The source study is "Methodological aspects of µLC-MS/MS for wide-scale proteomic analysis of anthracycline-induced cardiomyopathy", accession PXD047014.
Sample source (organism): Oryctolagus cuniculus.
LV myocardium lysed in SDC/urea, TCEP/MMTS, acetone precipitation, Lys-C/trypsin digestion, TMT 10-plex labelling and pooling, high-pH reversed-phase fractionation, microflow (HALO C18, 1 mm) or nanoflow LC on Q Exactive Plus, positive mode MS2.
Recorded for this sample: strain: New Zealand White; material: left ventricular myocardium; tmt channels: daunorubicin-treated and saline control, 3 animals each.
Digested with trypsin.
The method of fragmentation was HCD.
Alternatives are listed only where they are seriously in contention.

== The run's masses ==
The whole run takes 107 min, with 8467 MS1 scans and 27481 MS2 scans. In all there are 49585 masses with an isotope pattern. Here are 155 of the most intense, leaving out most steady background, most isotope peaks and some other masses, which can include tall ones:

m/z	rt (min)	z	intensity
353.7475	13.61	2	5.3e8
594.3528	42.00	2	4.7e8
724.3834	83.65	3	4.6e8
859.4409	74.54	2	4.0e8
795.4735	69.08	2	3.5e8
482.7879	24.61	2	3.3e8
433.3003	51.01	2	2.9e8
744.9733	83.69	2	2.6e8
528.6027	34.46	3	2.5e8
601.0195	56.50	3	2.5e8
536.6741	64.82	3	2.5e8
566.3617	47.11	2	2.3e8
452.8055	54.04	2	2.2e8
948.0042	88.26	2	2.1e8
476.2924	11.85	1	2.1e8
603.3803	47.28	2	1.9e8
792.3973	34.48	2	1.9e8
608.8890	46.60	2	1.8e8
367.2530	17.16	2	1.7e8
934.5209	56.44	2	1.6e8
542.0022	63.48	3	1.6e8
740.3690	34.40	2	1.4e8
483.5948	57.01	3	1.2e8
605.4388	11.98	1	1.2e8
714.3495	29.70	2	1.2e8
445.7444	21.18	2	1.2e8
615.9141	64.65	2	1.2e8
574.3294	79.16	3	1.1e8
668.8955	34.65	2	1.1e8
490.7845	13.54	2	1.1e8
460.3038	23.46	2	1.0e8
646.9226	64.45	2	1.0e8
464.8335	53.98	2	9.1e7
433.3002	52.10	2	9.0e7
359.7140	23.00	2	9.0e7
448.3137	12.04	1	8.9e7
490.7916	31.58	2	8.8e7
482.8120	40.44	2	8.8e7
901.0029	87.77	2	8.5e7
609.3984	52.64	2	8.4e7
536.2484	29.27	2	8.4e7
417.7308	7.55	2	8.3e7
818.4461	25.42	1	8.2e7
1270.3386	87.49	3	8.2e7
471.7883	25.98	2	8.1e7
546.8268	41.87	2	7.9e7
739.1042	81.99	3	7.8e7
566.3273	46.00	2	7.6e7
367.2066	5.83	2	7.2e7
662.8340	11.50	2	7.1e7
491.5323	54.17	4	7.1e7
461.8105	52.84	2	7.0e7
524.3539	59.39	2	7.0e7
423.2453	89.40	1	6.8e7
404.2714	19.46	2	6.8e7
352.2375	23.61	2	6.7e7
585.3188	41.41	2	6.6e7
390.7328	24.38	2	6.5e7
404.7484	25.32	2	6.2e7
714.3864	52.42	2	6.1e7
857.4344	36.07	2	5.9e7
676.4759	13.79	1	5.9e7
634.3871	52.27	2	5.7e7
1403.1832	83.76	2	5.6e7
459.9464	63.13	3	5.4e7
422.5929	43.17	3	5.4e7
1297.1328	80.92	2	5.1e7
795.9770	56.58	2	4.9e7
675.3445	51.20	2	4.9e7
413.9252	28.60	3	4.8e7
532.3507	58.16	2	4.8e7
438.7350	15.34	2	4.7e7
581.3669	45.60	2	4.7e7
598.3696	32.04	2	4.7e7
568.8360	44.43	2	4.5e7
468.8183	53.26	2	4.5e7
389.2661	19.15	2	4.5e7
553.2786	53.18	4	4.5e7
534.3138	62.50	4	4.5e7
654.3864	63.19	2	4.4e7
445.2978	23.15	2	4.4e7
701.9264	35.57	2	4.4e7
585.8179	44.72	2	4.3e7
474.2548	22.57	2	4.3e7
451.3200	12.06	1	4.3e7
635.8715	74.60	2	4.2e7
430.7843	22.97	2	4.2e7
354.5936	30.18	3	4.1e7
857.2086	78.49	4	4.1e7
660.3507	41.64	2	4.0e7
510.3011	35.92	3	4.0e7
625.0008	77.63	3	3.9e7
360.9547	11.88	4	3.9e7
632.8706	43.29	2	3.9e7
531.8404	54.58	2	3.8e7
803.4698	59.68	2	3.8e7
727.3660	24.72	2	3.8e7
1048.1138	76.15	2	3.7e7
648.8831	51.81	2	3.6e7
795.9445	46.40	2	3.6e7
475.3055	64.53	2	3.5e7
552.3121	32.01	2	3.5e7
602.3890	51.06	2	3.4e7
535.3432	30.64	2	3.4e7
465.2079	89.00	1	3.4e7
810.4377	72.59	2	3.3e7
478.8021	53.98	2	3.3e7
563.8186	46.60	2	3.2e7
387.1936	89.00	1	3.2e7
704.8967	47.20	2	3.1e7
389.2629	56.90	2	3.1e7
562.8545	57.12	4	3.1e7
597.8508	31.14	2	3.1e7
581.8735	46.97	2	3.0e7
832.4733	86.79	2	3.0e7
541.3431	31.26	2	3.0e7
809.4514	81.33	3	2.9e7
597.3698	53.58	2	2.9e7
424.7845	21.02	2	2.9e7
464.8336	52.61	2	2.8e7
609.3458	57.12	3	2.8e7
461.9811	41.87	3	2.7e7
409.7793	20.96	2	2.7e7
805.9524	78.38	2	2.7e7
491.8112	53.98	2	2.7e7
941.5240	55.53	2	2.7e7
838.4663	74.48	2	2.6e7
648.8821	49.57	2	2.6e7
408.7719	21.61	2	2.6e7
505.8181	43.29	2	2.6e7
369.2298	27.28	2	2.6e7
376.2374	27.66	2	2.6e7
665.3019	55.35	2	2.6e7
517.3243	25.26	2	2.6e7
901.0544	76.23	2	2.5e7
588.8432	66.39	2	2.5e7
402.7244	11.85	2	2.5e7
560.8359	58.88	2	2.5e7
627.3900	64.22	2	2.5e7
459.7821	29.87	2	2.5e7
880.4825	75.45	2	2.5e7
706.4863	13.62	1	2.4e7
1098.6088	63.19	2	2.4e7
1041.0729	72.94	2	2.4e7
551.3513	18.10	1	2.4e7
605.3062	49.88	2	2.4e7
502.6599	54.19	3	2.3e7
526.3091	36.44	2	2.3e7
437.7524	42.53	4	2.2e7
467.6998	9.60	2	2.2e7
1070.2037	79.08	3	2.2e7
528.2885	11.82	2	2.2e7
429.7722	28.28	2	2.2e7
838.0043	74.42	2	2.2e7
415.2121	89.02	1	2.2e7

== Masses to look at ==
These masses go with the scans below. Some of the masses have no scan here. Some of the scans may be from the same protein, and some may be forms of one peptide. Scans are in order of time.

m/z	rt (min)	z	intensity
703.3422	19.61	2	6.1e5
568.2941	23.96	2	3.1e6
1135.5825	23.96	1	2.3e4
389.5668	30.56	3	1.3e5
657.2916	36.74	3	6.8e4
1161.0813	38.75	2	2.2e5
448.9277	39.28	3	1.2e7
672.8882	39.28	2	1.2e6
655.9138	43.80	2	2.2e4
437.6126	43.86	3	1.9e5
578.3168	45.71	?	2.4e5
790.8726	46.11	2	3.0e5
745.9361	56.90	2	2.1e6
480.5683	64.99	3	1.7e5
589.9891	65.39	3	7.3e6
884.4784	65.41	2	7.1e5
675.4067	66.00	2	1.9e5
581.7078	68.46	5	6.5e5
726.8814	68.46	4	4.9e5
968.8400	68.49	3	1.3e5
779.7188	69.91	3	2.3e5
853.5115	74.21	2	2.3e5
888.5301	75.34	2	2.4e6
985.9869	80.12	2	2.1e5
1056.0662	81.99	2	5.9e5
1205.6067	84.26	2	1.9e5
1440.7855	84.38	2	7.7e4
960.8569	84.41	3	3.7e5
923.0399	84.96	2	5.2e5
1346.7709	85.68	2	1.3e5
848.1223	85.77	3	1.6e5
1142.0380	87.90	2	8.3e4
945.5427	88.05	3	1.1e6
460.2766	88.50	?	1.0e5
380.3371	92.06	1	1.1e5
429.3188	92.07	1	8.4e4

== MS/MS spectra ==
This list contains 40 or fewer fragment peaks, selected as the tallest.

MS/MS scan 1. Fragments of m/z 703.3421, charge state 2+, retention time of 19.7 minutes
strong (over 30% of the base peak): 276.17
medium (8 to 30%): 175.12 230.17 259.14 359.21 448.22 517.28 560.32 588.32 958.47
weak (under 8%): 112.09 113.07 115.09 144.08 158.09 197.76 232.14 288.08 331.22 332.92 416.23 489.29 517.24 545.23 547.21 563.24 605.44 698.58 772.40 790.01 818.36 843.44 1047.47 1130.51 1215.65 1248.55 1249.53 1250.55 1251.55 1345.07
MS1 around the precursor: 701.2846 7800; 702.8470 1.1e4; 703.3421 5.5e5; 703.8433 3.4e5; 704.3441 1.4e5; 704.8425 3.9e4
Best match: [+229.1629]-EGTAPSAN[+0.9840]GDTR
How sure: 99%
Labelled peaks: y1+ = 175.12, y2+ = 276.17, y4+ = 448.22, y5+ = 563.24, y8+ = 818.36, y11+ = 1047.47, b1+ = 359.21, b2+ = 416.23, b3+ = 517.28, b4+ = 588.32, b6+ = 772.40, b7+ = 843.44, b8+ = 958.47, b10+ = 1130.51, y1-NH3+ = 158.09, y2-NH3+ = 259.14, y5-H2O+ = 545.23, a1+ = 331.22, a3+ = 489.29, a4+ = 560.32, internal N[+0.9840]GD = 288.08, imm(R-NH3) = 112.09, cleaved tag = 230.17

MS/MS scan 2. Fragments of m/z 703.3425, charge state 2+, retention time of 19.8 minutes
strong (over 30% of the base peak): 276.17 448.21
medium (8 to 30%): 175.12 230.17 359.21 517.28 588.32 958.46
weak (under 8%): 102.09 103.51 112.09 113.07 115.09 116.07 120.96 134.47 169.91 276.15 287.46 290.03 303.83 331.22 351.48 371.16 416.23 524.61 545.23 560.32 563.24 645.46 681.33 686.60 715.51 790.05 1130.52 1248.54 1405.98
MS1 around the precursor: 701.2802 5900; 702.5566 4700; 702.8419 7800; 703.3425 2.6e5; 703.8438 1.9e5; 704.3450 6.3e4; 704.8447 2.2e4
The same precursor as scan 1 and at about the same time. The peaks in common include scan 1's b3+, b4+, b8+, b10+, y1+, y2+, y4+ and y5+.
Best match: [+229.1629]-EGTAPSAN[+0.9840]GDTR
How sure: 99%
Labelled peaks: y1+ = 175.12, y2+ = 276.17, y4+ = 448.21, y5+ = 563.24, b1+ = 359.21, b2+ = 416.23, b3+ = 517.28, b4+ = 588.32, b8+ = 958.46, b10+ = 1130.52, y5-H2O+ = 545.23, a1+ = 331.22, a4+ = 560.32, internal PSAN[+0.9840] = 371.16, imm(R-NH3) = 112.09, cleaved tag = 230.17

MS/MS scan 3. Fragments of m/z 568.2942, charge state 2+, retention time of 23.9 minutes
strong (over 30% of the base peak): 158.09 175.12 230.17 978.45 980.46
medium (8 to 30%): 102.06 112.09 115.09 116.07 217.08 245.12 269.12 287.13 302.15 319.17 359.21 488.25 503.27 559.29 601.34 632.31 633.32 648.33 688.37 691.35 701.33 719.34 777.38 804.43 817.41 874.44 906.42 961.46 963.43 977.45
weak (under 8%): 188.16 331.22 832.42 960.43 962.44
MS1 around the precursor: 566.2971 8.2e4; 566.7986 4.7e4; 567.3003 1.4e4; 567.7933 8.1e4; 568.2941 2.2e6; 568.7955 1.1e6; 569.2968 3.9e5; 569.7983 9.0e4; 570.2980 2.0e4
Best match: [+229.1629]-EELSEGSR
How sure: 99%
Labelled peaks: y1+ = 175.12, y3+ = 319.17, y6+ = 648.33, y7+ = 777.38, b1+ = 359.21, b2+ = 488.25, b3+ = 601.34, b4+ = 688.37, b5+ = 817.41, b6+ = 874.44, y1-NH3+ = 158.09, y2-NH3+ = 245.12, y3-NH3+ = 302.15, a1+ = 331.22, prec-H2O++ = 559.29, internal SE = 217.08, imm(E) = 102.06, imm(R-NH3) = 112.09, cleaved tag = 230.17

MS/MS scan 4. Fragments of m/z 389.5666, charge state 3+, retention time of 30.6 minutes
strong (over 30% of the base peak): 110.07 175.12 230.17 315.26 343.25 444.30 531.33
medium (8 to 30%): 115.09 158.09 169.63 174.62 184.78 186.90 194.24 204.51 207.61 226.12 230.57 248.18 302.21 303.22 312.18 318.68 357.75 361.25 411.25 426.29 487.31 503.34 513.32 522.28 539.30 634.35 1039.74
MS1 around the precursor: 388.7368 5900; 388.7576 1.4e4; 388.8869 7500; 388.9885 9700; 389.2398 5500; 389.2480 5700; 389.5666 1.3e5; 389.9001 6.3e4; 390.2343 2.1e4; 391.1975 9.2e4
Best match: [+229.1629]-ITSPQVHR
How sure: 99%
Labelled peaks: y1+ = 175.12, y2+ = 312.18, y3+ = 411.25, y4+ = 539.30, y5++ = 318.68, b1+ = 343.25, b2+ = 444.30, b3+ = 531.33, y1-NH3+ = 158.09, y4-NH3+ = 522.28, b2-H2O+ = 426.29, b3-H2O+ = 513.32, a1+ = 315.26, a3+ = 503.34, internal PQ = 226.12, imm(H) = 110.07, cleaved tag = 230.17

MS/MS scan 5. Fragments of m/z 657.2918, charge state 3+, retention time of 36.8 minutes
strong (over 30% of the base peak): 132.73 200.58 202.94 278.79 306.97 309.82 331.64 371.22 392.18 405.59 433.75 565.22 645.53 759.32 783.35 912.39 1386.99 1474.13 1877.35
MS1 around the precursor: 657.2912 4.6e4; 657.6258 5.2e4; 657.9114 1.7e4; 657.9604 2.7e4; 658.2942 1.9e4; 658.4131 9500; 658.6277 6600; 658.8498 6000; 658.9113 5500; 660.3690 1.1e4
Best match: [+229.1629]-HEDGDEVAEPPPSGC[+45.9877]R
How sure: 90%
Labelled peaks: y5+ = 565.22, y6++ = 331.64, y7+ = 759.32, b5+ = 783.35, b5++ = 392.18, b6+ = 912.39

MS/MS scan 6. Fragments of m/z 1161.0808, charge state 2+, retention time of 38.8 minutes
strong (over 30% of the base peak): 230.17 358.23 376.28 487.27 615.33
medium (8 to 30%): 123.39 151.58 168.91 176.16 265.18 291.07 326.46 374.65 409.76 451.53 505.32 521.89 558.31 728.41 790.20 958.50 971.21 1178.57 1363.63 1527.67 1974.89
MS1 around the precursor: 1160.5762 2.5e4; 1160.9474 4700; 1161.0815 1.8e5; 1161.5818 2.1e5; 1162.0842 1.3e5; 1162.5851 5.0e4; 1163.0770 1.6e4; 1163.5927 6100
Best match: [+229.1629]-QEAGITEGQGTAGEEEEK[+229.1629]
How sure: 99%
Labelled peaks: y1+ = 376.28, y2+ = 505.32, y9+ = 1178.57, b1+ = 358.23, b2+ = 487.27, b3+ = 558.31, b4+ = 615.33, b5+ = 728.41, b7+ = 958.50, cleaved tag = 230.17

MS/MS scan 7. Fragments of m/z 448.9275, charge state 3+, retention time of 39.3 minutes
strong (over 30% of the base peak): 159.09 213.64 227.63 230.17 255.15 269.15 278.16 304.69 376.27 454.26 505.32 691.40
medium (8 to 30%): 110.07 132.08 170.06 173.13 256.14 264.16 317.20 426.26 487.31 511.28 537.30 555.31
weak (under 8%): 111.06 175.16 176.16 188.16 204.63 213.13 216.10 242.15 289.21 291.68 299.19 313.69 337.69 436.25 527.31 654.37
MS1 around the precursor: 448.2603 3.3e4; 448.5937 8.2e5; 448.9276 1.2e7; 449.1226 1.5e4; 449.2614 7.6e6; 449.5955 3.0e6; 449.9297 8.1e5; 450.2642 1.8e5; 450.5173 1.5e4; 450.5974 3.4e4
Best match: [+229.1629]-SHTVWEK[+229.1629]
How sure: 99%
Labelled peaks: y1+ = 376.27, y2+ = 505.32, y3+ = 691.40, y4+++ = 264.16, b1+ = 317.20, b2+ = 454.26, b2++ = 227.63, b3+ = 555.31, b3++ = 278.16, b4+ = 654.37, y2-H2O+ = 487.31, y3-NH3++ = 337.69, b2-H2O+ = 436.25, b3-H2O+ = 537.30, b3-H2O++ = 269.15, a1+ = 289.21, a2+ = 426.26, a3+ = 527.31, imm(H) = 110.07, imm(W) = 159.09, cleaved tag = 230.17

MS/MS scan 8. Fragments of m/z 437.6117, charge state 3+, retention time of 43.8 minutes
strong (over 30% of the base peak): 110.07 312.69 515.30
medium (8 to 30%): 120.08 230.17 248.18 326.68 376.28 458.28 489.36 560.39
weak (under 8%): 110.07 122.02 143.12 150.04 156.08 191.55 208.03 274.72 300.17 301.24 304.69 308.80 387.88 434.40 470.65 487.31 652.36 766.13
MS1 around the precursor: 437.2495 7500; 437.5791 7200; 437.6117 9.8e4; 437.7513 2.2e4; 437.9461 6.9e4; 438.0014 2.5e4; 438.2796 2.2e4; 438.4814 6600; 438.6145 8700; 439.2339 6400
Best match: [+229.1629]-VEGHVALK[+229.1629]
How sure: 99%
Labelled peaks: y1+ = 376.28, y2+ = 489.36, y3+ = 560.39, b2+ = 458.28, b3+ = 515.30, b4+ = 652.36, b4++ = 326.68, a1+ = 301.24, a3+ = 487.31, imm(H) = 110.07, cleaved tag = 230.17

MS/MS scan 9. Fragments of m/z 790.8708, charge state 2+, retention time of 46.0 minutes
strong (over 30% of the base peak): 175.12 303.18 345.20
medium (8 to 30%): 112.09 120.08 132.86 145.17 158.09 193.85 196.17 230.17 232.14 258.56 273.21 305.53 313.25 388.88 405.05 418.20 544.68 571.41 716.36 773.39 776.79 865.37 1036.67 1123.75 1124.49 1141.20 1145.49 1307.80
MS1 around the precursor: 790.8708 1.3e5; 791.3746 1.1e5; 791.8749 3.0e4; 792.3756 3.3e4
Best match: [+229.1629]-DELEGFQDDAGR
How sure: 85%
Also possible: other (15%)
Labelled peaks: y1+ = 175.12, y2+ = 232.14, y3+ = 303.18, y4+ = 418.20, y8+ = 865.37, b1+ = 345.20, b4+ = 716.36, b5+ = 773.39, y1-NH3+ = 158.09, imm(R-NH3) = 112.09, imm(F) = 120.08, cleaved tag = 230.17

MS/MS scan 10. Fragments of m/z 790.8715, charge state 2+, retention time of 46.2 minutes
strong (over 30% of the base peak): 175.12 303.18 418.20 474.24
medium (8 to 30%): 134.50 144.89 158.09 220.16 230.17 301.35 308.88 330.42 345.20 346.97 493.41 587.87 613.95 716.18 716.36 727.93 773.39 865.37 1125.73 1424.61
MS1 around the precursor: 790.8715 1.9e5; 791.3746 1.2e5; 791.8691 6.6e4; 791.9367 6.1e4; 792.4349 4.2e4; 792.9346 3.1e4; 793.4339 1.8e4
Same precursor as scan 9 and at about the same time. Recurring here: that scan's b1+, b4+, b5+, y1+, y3+, y4+ and y8+.
Best match: [+229.1629]-DELEGFQDDAGR
How sure: 90%
Labelled peaks: y1+ = 175.12, y3+ = 303.18, y4+ = 418.20, y8+ = 865.37, b1+ = 345.20, b2+ = 474.24, b4+ = 716.36, b5+ = 773.39, y1-NH3+ = 158.09, cleaved tag = 230.17

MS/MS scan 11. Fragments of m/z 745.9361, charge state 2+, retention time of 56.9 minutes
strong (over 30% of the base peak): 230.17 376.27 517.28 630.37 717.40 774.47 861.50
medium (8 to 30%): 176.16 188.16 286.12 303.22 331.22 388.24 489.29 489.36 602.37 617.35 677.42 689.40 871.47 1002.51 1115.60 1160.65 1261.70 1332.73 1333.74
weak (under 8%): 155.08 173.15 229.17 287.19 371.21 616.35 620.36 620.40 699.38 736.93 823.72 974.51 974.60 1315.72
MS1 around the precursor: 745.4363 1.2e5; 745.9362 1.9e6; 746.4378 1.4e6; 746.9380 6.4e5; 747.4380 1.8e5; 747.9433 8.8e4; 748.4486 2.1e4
Best match: [+229.1629]-TGEISPGMIK[+229.1629]
How sure: 99%
Labelled peaks: y1+ = 376.27, y2+ = 489.36, y3+ = 620.40, y4+ = 677.42, y5+ = 774.47, y6+ = 861.50, y9+ = 1160.65, b1+ = 331.22, b2+ = 388.24, b3+ = 517.28, b4+ = 630.37, b5+ = 717.40, b7+ = 871.47, b8+ = 1002.51, b9+ = 1115.60, b5-H2O+ = 699.38, a1+ = 303.22, a3+ = 489.29, a4+ = 602.37, a5+ = 689.40, a8+ = 974.51, prec-H2O++ = 736.93, internal PG = 155.08, internal PGM = 286.12, cleaved tag = 230.17

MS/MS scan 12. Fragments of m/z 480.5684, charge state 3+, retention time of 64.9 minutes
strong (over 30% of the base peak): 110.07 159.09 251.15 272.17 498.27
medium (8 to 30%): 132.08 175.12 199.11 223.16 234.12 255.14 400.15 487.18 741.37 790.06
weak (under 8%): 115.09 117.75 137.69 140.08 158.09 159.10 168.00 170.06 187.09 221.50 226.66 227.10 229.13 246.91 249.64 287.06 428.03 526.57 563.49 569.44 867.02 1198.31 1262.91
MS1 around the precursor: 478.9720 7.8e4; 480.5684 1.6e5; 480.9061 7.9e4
Best match: LHC[+45.9877]SVIGWPEPR
How sure: 99%
Labelled peaks: y1+ = 175.12, y2+ = 272.17, y4+ = 498.27, y4++ = 249.64, y6+ = 741.37, b2+ = 251.15, b3+ = 400.15, b4+ = 487.18, y1-NH3+ = 158.09, y2-NH3+ = 255.14, a2+ = 223.16, internal PE-CO = 199.11, internal PE = 227.10, internal HC[+45.9877] = 287.06, imm(H) = 110.07, imm(W) = 159.09

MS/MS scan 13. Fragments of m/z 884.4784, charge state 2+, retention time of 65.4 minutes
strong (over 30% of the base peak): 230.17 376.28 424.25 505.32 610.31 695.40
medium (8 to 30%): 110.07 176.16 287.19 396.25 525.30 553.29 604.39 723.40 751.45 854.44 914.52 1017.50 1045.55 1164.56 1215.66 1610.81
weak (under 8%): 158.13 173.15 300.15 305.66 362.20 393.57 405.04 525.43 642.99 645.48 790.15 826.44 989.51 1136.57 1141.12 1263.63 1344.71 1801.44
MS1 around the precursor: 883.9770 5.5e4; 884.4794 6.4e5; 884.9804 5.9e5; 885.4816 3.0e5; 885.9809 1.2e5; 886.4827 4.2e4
Best match: [+229.1629]-GHEGIMYFVEK[+229.1629]
How sure: 99%
Labelled peaks: y1+ = 376.28, y2+ = 505.32, y3+ = 604.39, y4+ = 751.45, y5+ = 914.52, y6+ = 1045.55, y8+ = 1215.66, y9+ = 1344.71, b1+ = 287.19, b2+ = 424.25, b3+ = 553.29, b4+ = 610.31, b5+ = 723.40, b5++ = 362.20, b6+ = 854.44, b7+ = 1017.50, b8+ = 1164.56, b9+ = 1263.63, a2+ = 396.25, a3+ = 525.30, a5+ = 695.40, a6+ = 826.44, a7+ = 989.51, a8+ = 1136.57, internal EGI = 300.15, imm(H) = 110.07, cleaved tag = 230.17

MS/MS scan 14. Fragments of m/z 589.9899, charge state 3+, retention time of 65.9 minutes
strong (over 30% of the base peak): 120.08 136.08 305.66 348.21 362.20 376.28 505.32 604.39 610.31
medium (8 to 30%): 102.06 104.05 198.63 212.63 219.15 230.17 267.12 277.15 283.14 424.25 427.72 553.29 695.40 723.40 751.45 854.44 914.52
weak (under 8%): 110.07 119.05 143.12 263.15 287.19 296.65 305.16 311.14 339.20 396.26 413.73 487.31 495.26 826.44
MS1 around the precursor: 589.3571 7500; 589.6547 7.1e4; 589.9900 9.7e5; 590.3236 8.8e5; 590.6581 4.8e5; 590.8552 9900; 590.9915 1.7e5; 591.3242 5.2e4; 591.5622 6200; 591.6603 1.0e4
Same neutral mass as scan 13, at another charge and at about the same time. Shared peaks include scan 13's b5+, b5++, b6+, y1+, y2+, y3+, y4+ and y5+.
Best match: [+229.1629]-GHEGIMYFVEK[+229.1629]
How sure: 99%
Labelled peaks: y1+ = 376.28, y2+ = 505.32, y3+ = 604.39, y4+ = 751.45, y5+ = 914.52, b1+ = 287.19, b2+ = 424.25, b2++ = 212.63, b3+ = 553.29, b3++ = 277.15, b4+ = 610.31, b4++ = 305.66, b5+ = 723.40, b5++ = 362.20, b6+ = 854.44, b6++ = 427.72, y2-H2O+ = 487.31, b4-H2O++ = 296.65, a2+ = 396.26, a5+ = 695.40, a6+ = 826.44, internal YF-CO = 283.14, internal YF = 311.14, imm(E) = 102.06, imm(M) = 104.05, imm(H) = 110.07, imm(F) = 120.08, imm(Y) = 136.08, cleaved tag = 230.17

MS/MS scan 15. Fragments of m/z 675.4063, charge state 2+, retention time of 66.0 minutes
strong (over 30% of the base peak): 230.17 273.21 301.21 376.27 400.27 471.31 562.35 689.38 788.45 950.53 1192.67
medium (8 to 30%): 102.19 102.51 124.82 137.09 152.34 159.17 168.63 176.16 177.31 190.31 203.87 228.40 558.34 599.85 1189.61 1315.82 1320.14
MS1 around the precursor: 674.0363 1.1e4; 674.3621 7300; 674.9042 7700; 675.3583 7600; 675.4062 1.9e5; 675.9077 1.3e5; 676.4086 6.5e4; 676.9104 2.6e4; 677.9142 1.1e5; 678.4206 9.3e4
Best match: [+229.1629]-AVASMVWK[+229.1629]
How sure: 99%
Labelled peaks: y1+ = 376.27, y2+ = 562.35, y6+ = 950.53, b1+ = 301.21, b2+ = 400.27, b3+ = 471.31, b4+ = 558.34, b5+ = 689.38, b6+ = 788.45, a1+ = 273.21, cleaved tag = 230.17

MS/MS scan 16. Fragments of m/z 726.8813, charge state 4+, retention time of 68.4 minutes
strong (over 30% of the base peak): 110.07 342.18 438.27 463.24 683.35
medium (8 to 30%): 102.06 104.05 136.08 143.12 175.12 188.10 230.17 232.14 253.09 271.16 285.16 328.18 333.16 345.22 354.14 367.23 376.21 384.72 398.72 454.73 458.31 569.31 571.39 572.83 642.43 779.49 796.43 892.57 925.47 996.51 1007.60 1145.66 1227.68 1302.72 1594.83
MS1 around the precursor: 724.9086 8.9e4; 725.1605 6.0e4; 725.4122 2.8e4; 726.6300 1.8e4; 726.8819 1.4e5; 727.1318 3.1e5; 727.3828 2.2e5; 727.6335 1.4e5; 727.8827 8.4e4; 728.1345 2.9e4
Best match: [+229.1629]-HAMNLEAVNTYEGTHDIHALILGR
How sure: 99%
Labelled peaks: y1+ = 175.12, y2+ = 232.14, y3+ = 345.22, y4+ = 458.31, y5+ = 571.39, y6+ = 642.43, y7+ = 779.49, y8+ = 892.57, y9+ = 1007.60, y10++ = 572.83, y12+ = 1302.72, y14+ = 1594.83, b1+ = 367.23, b2+ = 438.27, b3+ = 569.31, b3++ = 285.16, b4+ = 683.35, b4++ = 342.18, b5+ = 796.43, b5++ = 398.72, b6+ = 925.47, b6++ = 463.24, b7+ = 996.51, y11-H2O+ = 1227.68, b6-NH3++ = 454.73, internal HD = 253.09, internal THD = 354.14, imm(E) = 102.06, imm(M) = 104.05, imm(H) = 110.07, imm(Y) = 136.08, cleaved tag = 230.17

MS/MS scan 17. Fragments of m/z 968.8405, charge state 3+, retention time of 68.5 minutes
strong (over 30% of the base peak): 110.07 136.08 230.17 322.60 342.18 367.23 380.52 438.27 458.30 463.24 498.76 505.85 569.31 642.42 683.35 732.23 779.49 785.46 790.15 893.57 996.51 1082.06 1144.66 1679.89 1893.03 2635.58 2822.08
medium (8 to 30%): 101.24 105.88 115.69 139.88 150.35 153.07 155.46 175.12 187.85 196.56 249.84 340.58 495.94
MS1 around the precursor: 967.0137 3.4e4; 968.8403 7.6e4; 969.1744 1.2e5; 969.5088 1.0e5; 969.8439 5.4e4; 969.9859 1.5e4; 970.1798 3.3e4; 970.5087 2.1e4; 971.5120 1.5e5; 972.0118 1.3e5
The same neutral mass as scan 16, at another charge and at about the same time. The peaks in common include that scan's b4+, b4++, b6++, b7+, y1+, y4+, y6+ and y7+.
Best match: [+229.1629]-HAMNLEAVNTYEGTHDIHALILGR
How sure: 90%
Labelled peaks: y1+ = 175.12, y4+ = 458.30, y6+ = 642.42, y7+ = 779.49, y10+ = 1144.66, b1+ = 367.23, b2+ = 438.27, b3+ = 569.31, b4+ = 683.35, b4++ = 342.18, b6++ = 463.24, b7+ = 996.51, b7++ = 498.76, imm(H) = 110.07, imm(Y) = 136.08, cleaved tag = 230.17

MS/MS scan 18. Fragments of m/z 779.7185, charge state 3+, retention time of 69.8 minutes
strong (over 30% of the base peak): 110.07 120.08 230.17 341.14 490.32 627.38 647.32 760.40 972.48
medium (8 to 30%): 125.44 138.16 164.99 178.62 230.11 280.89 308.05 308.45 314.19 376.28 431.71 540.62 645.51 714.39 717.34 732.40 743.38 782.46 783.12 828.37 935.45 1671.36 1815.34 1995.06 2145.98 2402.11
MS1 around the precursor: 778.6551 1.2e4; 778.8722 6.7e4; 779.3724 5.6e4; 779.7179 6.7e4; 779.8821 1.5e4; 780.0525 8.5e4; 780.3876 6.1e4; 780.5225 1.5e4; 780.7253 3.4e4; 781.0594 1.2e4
Best match: [+229.1629]-NDTSLPDQC[+45.9877]NSFLHNK[+229.1629]
How sure: 90%
Labelled peaks: y1+ = 376.28, y2+ = 490.32, y3+ = 627.38, y3++ = 314.19, b4+ = 647.32, b5+ = 760.40, b7+ = 972.48, b5-NH3+ = 743.38, a5+ = 732.40, internal PDQ = 341.14, imm(H) = 110.07, imm(F) = 120.08, cleaved tag = 230.17

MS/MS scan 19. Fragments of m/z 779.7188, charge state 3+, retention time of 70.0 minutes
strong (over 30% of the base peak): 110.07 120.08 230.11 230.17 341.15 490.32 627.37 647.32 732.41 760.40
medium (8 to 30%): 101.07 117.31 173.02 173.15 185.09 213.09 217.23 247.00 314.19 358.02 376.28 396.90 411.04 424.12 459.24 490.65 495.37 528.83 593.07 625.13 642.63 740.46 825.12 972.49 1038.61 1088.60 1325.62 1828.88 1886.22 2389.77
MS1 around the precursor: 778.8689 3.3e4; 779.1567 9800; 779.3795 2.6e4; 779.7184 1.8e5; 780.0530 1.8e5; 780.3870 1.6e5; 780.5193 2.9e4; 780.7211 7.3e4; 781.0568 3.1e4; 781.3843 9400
Same precursor as scan 18 and at about the same time. Recurring here: scan 18's b4+, b5+, b7+, y1+, y2+, y3+ and y3++.
Best match: [+229.1629]-NDTSLPDQC[+45.9877]NSFLHNK[+229.1629]
How sure: 99%
Labelled peaks: y1+ = 376.28, y2+ = 490.32, y3+ = 627.37, y3++ = 314.19, y4+ = 740.46, y7+ = 1088.60, b2+ = 459.24, b4+ = 647.32, b5+ = 760.40, b7+ = 972.49, a5+ = 732.41, internal PD-CO = 185.09, internal PD = 213.09, internal PDQ = 341.15, imm(Q) = 101.07, imm(H) = 110.07, imm(F) = 120.08, cleaved tag = 230.17

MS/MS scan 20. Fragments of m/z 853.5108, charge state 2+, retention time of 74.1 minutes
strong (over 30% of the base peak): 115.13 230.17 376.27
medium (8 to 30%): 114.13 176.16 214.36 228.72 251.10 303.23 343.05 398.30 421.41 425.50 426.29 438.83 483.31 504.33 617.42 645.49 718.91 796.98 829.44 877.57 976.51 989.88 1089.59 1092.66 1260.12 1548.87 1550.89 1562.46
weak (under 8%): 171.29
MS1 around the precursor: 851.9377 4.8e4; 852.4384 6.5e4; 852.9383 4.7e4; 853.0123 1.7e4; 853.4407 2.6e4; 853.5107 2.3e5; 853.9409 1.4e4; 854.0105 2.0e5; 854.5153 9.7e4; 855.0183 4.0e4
Best match: [+229.1629]-PVGMGGTFIIQK[+229.1629]
How sure: 99%
Labelled peaks: y1+ = 376.27, y2+ = 504.33, y3+ = 617.42, y5+ = 877.57, y8+ = 1092.66, b2+ = 426.29, b3+ = 483.31, b7+ = 829.44, b8+ = 976.51, b9+ = 1089.59, a2+ = 398.30, cleaved tag = 230.17

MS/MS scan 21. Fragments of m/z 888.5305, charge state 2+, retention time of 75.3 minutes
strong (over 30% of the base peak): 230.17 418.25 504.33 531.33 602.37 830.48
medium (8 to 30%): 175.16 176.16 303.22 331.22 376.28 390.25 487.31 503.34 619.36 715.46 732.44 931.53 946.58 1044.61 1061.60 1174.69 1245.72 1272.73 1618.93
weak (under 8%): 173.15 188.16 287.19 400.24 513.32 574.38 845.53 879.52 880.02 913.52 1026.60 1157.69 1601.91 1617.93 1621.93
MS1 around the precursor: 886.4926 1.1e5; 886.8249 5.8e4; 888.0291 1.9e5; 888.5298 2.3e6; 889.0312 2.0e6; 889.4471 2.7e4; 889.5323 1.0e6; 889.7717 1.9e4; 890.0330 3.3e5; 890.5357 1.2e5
Best match: [+229.1629]-TSIAIDTIIN[+0.9840]QK[+229.1629]
How sure: 99%
Labelled peaks: y1+ = 376.28, y2+ = 504.33, y3+ = 619.36, y4+ = 732.44, y5+ = 845.53, y6+ = 946.58, y7+ = 1061.60, y8+ = 1174.69, y9+ = 1245.72, b1+ = 331.22, b2+ = 418.25, b3+ = 531.33, b4+ = 602.37, b5+ = 715.46, b6+ = 830.48, b7+ = 931.53, b8+ = 1044.61, b9+ = 1157.69, b10+ = 1272.73, y2-NH3+ = 487.31, b2-H2O+ = 400.24, b3-H2O+ = 513.32, b7-H2O+ = 913.52, b8-H2O+ = 1026.60, a1+ = 303.22, a2+ = 390.25, a3+ = 503.34, a4+ = 574.38, prec-H2O++ = 879.52, cleaved tag = 230.17, prec-H2O++ 13C = 880.02

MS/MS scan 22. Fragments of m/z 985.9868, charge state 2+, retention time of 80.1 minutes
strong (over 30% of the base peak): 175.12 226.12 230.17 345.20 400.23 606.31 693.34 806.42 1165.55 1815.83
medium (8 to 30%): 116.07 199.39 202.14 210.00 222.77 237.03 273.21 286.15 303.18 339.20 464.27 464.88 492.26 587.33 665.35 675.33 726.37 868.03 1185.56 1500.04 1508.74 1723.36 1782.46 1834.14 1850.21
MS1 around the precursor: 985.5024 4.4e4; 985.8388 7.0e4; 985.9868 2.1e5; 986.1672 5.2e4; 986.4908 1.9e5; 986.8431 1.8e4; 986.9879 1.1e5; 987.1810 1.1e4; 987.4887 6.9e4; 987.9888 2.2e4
Best match: [+229.1629]-DFNSIIQTC[+45.9877]SGNIQR
How sure: 99%
Labelled peaks: y1+ = 175.12, y2+ = 303.18, y5+ = 587.33, y10+ = 1165.55, b1+ = 345.20, b2+ = 492.26, b3+ = 606.31, b4+ = 693.34, b5+ = 806.42, y2-NH3+ = 286.15, b4-H2O+ = 675.33, a2+ = 464.27, a4+ = 665.35, cleaved tag = 230.17

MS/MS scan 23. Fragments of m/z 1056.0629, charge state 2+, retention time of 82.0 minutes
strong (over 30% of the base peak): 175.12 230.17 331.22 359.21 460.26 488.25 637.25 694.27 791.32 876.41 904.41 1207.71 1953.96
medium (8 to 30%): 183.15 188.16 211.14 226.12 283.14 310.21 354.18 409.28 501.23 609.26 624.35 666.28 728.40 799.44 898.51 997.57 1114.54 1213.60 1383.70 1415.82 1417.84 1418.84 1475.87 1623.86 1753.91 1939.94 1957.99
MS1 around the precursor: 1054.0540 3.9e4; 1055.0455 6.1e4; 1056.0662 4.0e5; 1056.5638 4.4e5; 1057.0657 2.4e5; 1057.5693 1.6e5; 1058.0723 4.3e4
Best match: [+229.1629]-EEC[+45.9877]GPLPIVVASPQGALR
How sure: 99%
Labelled peaks: y1+ = 175.12, y7+ = 728.40, y8+ = 799.44, y9+ = 898.51, y10+ = 997.57, y12+ = 1207.71, y14+ = 1417.84, y16+ = 1623.86, b1+ = 359.21, b2+ = 488.25, b3+ = 637.25, b4+ = 694.27, b5+ = 791.32, b6+ = 904.41, b8+ = 1114.54, b9+ = 1213.60, b11+ = 1383.70, y6-NH3+ = 624.35, a1+ = 331.22, a2+ = 460.26, a3+ = 609.26, a4+ = 666.28, a6+ = 876.41, internal PL-CO = 183.15, internal PL = 211.14, internal PQ = 226.12, internal PQG = 283.14, internal PIV = 310.21, internal PQGA = 354.18, internal PIVV = 409.28, cleaved tag = 230.17, y14+ 13C = 1418.84

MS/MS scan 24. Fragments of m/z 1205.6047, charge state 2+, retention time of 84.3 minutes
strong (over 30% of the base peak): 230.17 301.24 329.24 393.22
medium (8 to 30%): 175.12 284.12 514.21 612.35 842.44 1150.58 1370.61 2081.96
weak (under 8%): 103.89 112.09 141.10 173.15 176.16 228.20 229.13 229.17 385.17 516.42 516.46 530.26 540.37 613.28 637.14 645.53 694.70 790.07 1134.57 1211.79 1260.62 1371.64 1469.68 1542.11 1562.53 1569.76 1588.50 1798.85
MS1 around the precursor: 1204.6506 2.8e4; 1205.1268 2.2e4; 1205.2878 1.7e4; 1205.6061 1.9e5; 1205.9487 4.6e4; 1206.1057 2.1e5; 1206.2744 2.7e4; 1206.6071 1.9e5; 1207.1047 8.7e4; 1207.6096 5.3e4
Best match: [+229.1629]-VPADTEVVC[+45.9877]APPTAYIDFAR
How sure: 90%
Labelled peaks: y1+ = 175.12, y3+ = 393.22, y10+ = 1150.58, y12+ = 1370.61, y13+ = 1469.68, y16+ = 1798.85, y19+ = 2081.96, b1+ = 329.24, b4+ = 612.35, b6+ = 842.44, b10+ = 1260.62, y2-NH3+ = 229.13, a1+ = 301.24, internal PAD = 284.12, internal PADT = 385.17, internal PADTE = 514.21, internal PPTAY = 530.26, internal PADTEV = 613.28, imm(R-NH3) = 112.09, cleaved tag = 230.17

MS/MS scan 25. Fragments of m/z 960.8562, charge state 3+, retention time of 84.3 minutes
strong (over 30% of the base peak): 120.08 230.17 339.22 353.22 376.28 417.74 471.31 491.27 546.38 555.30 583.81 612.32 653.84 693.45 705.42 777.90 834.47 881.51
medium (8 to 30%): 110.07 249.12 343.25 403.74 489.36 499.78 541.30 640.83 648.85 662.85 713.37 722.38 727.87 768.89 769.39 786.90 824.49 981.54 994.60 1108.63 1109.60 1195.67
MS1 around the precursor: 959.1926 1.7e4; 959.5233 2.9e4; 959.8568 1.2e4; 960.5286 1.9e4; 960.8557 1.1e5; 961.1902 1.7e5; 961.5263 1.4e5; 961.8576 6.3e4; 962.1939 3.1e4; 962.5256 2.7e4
Best match: [+229.1629]-LQPHEFQGGTFTISNLGMFGIK[+229.1629]
How sure: 99%
Labelled peaks: y1+ = 376.28, y2+ = 489.36, y3+ = 546.38, y4+ = 693.45, y5+ = 824.49, y6+ = 881.51, y7+ = 994.60, y8+ = 1108.63, y9+ = 1195.67, b1+ = 343.25, b2+ = 471.31, b4+ = 705.42, b4++ = 353.22, b5+ = 834.47, b5++ = 417.74, b6+ = 981.54, b6++ = 491.27, b7+ = 1109.60, b7++ = 555.30, b8++ = 583.81, b9++ = 612.32, b10++ = 662.85, b12++ = 786.90, b10-H2O++ = 653.84, b11-NH3++ = 727.87, b12-H2O++ = 777.90, internal TF = 249.12, imm(H) = 110.07, imm(F) = 120.08, cleaved tag = 230.17

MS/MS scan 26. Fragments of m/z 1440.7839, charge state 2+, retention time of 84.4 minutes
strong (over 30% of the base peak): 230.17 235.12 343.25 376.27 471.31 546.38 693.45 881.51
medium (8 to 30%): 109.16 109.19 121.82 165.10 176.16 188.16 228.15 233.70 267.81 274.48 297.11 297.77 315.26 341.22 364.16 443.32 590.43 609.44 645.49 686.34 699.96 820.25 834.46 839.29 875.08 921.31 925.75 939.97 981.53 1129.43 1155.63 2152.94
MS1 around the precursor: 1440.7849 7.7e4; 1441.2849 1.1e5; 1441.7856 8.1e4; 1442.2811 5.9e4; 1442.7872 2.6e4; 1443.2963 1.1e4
Same neutral mass as scan 25, in a different charge state and at about the same time. Recurring here: scan 25's b1+, b2+, b5+, b6+, y1+, y3+, y4+ and y6+.
Best match: [+229.1629]-LQPHEFQGGTFTISNLGMFGIK[+229.1629]
How sure: 90%
Labelled peaks: y1+ = 376.27, y3+ = 546.38, y4+ = 693.45, y6+ = 881.51, b1+ = 343.25, b2+ = 471.31, b5+ = 834.46, b6+ = 981.53, a1+ = 315.26, a2+ = 443.32, internal PH = 235.12, internal PHE = 364.16, cleaved tag = 230.17

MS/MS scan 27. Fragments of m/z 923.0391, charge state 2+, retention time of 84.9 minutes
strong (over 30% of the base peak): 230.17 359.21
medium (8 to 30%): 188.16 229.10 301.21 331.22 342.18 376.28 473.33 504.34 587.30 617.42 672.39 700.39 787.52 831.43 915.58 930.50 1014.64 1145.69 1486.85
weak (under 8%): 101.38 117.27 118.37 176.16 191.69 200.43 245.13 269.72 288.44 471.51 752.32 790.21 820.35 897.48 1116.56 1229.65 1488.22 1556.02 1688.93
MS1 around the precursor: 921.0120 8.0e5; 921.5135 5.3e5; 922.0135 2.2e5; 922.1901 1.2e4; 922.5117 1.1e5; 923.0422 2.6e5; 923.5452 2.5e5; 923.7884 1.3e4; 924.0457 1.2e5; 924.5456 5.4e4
Best match: [+229.1629]-EPMLMVQGLLQK[+229.1629]
How sure: 99%
Labelled peaks: y1+ = 376.28, y2+ = 504.34, y3+ = 617.42, y5+ = 787.52, y6+ = 915.58, y7+ = 1014.64, y8+ = 1145.69, b1+ = 359.21, b3+ = 587.30, b4+ = 700.39, b5+ = 831.43, b6+ = 930.50, a1+ = 331.22, a4+ = 672.39, internal PM = 229.10, internal ML = 245.13, internal PML = 342.18, cleaved tag = 230.17

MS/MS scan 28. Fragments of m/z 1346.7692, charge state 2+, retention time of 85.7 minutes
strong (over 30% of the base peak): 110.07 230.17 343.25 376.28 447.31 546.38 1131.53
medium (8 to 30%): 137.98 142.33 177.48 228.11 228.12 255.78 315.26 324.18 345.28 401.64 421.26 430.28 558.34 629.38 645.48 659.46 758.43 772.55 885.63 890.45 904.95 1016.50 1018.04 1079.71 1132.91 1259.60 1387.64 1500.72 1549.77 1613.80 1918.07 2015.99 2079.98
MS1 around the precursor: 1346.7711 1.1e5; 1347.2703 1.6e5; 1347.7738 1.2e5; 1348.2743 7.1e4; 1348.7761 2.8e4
Best match: [+229.1629]-ISQAEEEDQQLLGHLLLVAK[+229.1629]
How sure: 99%
Labelled peaks: y1+ = 376.28, y2+ = 447.31, y3+ = 546.38, y4+ = 659.46, y5+ = 772.55, y6+ = 885.63, y8+ = 1079.71, b1+ = 343.25, b2+ = 430.28, b3+ = 558.34, b4+ = 629.38, b5+ = 758.43, b7+ = 1016.50, b8+ = 1131.53, b9+ = 1259.60, b10+ = 1387.64, b11+ = 1500.72, b12+ = 1613.80, y15-NH3+ = 1918.07, a1+ = 315.26, internal LLGH = 421.26, imm(H) = 110.07, cleaved tag = 230.17

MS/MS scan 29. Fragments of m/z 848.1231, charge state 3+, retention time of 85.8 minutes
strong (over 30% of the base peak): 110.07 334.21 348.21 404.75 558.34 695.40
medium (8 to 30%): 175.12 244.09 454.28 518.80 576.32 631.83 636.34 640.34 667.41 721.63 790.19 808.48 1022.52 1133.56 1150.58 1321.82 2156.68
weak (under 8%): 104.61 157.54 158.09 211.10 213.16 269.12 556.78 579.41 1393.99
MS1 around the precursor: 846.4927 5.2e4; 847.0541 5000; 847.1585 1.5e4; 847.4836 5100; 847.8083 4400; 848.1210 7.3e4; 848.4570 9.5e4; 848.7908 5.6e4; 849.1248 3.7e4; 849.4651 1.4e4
Best match: [+229.1629]-QSLHLVENEIQASIDQVFSR
How sure: 99%
Labelled peaks: y1+ = 175.12, y5+ = 636.34, y9+ = 1022.52, y10+ = 1150.58, b3+ = 558.34, b4+ = 695.40, b4++ = 348.21, b5+ = 808.48, b5++ = 404.75, b6++ = 454.28, b7++ = 518.80, b9++ = 640.34, y1-NH3+ = 158.09, y10-NH3+ = 1133.56, b9-NH3++ = 631.83, a4+ = 667.41, internal LV = 213.16, internal EN = 244.09, imm(H) = 110.07

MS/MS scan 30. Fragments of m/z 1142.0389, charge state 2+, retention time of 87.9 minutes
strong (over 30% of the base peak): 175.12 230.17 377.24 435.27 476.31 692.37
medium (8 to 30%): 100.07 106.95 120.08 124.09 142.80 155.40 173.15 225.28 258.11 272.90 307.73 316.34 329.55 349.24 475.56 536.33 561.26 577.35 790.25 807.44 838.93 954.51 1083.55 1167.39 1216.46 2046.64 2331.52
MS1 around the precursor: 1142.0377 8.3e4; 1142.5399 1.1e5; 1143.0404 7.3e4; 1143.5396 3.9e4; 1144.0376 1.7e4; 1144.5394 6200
Best match: [+229.1629]-FVTTEFEPC[+45.9877]FDAADFIR
How sure: 99%
Labelled peaks: y1+ = 175.12, y3+ = 435.27, y6+ = 692.37, b1+ = 377.24, b2+ = 476.31, b3+ = 577.35, b5+ = 807.44, b6+ = 954.51, b7+ = 1083.55, a1+ = 349.24, internal DAA = 258.11, imm(F) = 120.08, cleaved tag = 230.17

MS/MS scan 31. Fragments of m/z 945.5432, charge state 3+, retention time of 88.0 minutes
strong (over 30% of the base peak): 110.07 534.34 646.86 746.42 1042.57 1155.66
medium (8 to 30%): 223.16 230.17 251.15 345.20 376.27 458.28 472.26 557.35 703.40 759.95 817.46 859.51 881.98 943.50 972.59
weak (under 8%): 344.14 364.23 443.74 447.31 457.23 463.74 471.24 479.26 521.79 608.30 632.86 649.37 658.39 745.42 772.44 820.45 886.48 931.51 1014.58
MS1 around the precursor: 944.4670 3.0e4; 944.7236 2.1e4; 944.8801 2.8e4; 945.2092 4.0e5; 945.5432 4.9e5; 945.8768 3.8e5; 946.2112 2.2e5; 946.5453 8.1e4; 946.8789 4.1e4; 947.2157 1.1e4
Best match: [+229.1629]-DIVTNNGVIHLIDEVLIPDSAK[+229.1629] as its M+1 isotope
How sure: 99%
Labelled peaks: y1+ = 376.27, y2+ = 447.31, y3+ = 534.34, y4+ = 649.37, y5+ = 746.42, y6+ = 859.51, y7+ = 972.59, b1+ = 345.20, b2+ = 458.28, b3+ = 557.35, b4+ = 658.39, b5+ = 772.44, b6+ = 886.48, b7+ = 943.50, b8+ = 1042.57, b9+ = 1155.66, b10++ = 646.86, b11++ = 703.40, b12++ = 759.95, b13++ = 817.46, b14++ = 881.98, b15++ = 931.51, a8+ = 1014.58, internal IH-CO = 223.16, internal IH = 251.15, internal DEV = 344.14, internal IHL = 364.23, internal IDEV = 457.23, internal LIDE = 471.24, internal HLID = 479.26, imm(H) = 110.07, cleaved tag = 230.17

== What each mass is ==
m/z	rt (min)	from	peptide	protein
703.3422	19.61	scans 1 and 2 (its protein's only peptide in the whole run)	[+229.1629]-EGTAPSAN[+0.9840]GDTR	HMGN3 (rests on one peptide)
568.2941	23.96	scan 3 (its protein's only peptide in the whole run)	[+229.1629]-EELSEGSR	TMEM38A (rests on one peptide)
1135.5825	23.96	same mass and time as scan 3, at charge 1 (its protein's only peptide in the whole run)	[+229.1629]-EELSEGSR	TMEM38A (rests on one peptide)
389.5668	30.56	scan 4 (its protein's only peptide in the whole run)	[+229.1629]-ITSPQVHR	PODN (rests on one peptide)
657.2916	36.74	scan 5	[+229.1629]-HEDGDEVAEPPPSGC[+45.9877]R	FHOD3
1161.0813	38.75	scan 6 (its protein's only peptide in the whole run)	[+229.1629]-QEAGITEGQGTAGEEEEK[+229.1629]	DENR (rests on one peptide)
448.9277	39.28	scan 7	[+229.1629]-SHTVWEK[+229.1629]	MYOM1
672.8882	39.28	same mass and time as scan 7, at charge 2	[+229.1629]-SHTVWEK[+229.1629]	MYOM1
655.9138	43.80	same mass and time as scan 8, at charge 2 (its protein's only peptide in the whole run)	[+229.1629]-VEGHVALK[+229.1629]	ABCC1 (rests on one peptide)
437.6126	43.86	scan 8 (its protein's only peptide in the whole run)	[+229.1629]-VEGHVALK[+229.1629]	ABCC1 (rests on one peptide)
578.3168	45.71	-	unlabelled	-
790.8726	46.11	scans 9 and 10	[+229.1629]-DELEGFQDDAGR	FHOD3
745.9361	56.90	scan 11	[+229.1629]-TGEISPGMIK[+229.1629]	TPI1
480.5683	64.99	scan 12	LHC[+45.9877]SVIGWPEPR	MYOM1
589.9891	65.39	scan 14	[+229.1629]-GHEGIMYFVEK[+229.1629]	MYOM1
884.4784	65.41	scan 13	[+229.1629]-GHEGIMYFVEK[+229.1629]	MYOM1
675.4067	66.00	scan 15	[+229.1629]-AVASMVWK[+229.1629]	MIPEP
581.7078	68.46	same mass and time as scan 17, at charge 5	[+229.1629]-HAMNLEAVNTYEGTHDIHALILGR	GCDH
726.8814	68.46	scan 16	[+229.1629]-HAMNLEAVNTYEGTHDIHALILGR	GCDH
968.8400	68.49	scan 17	[+229.1629]-HAMNLEAVNTYEGTHDIHALILGR	GCDH
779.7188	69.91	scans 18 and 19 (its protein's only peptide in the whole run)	[+229.1629]-NDTSLPDQC[+45.9877]NSFLHNK[+229.1629]	MAP3K20 (rests on one peptide)
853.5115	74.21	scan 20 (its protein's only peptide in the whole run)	[+229.1629]-PVGMGGTFIIQK[+229.1629]	C11orf54 (rests on one peptide)
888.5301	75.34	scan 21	[+229.1629]-TSIAIDTIIN[+0.9840]QK[+229.1629]	ATP5F1A
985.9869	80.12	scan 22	[+229.1629]-DFNSIIQTC[+45.9877]SGNIQR	PPP1R8
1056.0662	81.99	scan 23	[+229.1629]-EEC[+45.9877]GPLPIVVASPQGALR	MRPS5
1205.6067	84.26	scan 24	[+229.1629]-VPADTEVVC[+45.9877]APPTAYIDFAR	TPI1
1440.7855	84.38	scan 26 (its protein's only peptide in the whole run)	[+229.1629]-LQPHEFQGGTFTISNLGMFGIK[+229.1629]	DLAT (rests on one peptide)
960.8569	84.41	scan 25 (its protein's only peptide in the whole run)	[+229.1629]-LQPHEFQGGTFTISNLGMFGIK[+229.1629]	DLAT (rests on one peptide)
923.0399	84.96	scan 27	[+229.1629]-EPMLMVQGLLQK[+229.1629]	MIPEP
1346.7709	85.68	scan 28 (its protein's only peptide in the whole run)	[+229.1629]-ISQAEEEDQQLLGHLLLVAK[+229.1629]	HINT2 (rests on one peptide)
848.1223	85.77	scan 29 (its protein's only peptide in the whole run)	[+229.1629]-QSLHLVENEIQASIDQVFSR	GOSR2 (rests on one peptide)
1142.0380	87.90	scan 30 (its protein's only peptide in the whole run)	[+229.1629]-FVTTEFEPC[+45.9877]FDAADFIR	GATM (rests on one peptide)
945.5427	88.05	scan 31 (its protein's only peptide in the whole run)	[+229.1629]-DIVTNNGVIHLIDEVLIPDSAK[+229.1629] as its M+1 isotope	POSTN (rests on one peptide)
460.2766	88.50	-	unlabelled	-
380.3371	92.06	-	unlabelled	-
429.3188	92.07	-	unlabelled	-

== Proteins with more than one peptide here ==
- Scans 5, 9 and 10: 2 peptides of Formin homology 2 domain containing 3 (FHOD3, G1SDW2). These scans cover residues 81-92 and 324-339 of its 1602 residues.
- Scans 7, 12, 13 and 14: 3 peptides of Myomesin-1 (MYOM1, A0A5F9D6W1). These scans cover residues 308-314, 319-330 and 688-698 of its 1704 residues.
- Scans 11 and 24: 2 peptides of Triosephosphate isomerase (TPI1, P00939). These scans cover residues 34-53 and 76-85 of its 249 residues.
- Scans 15 and 27: 2 peptides of Mitochondrial intermediate peptidase (MIPEP, G1TTM6). These scans cover residues 640-647 and 675-686 of its 713 residues.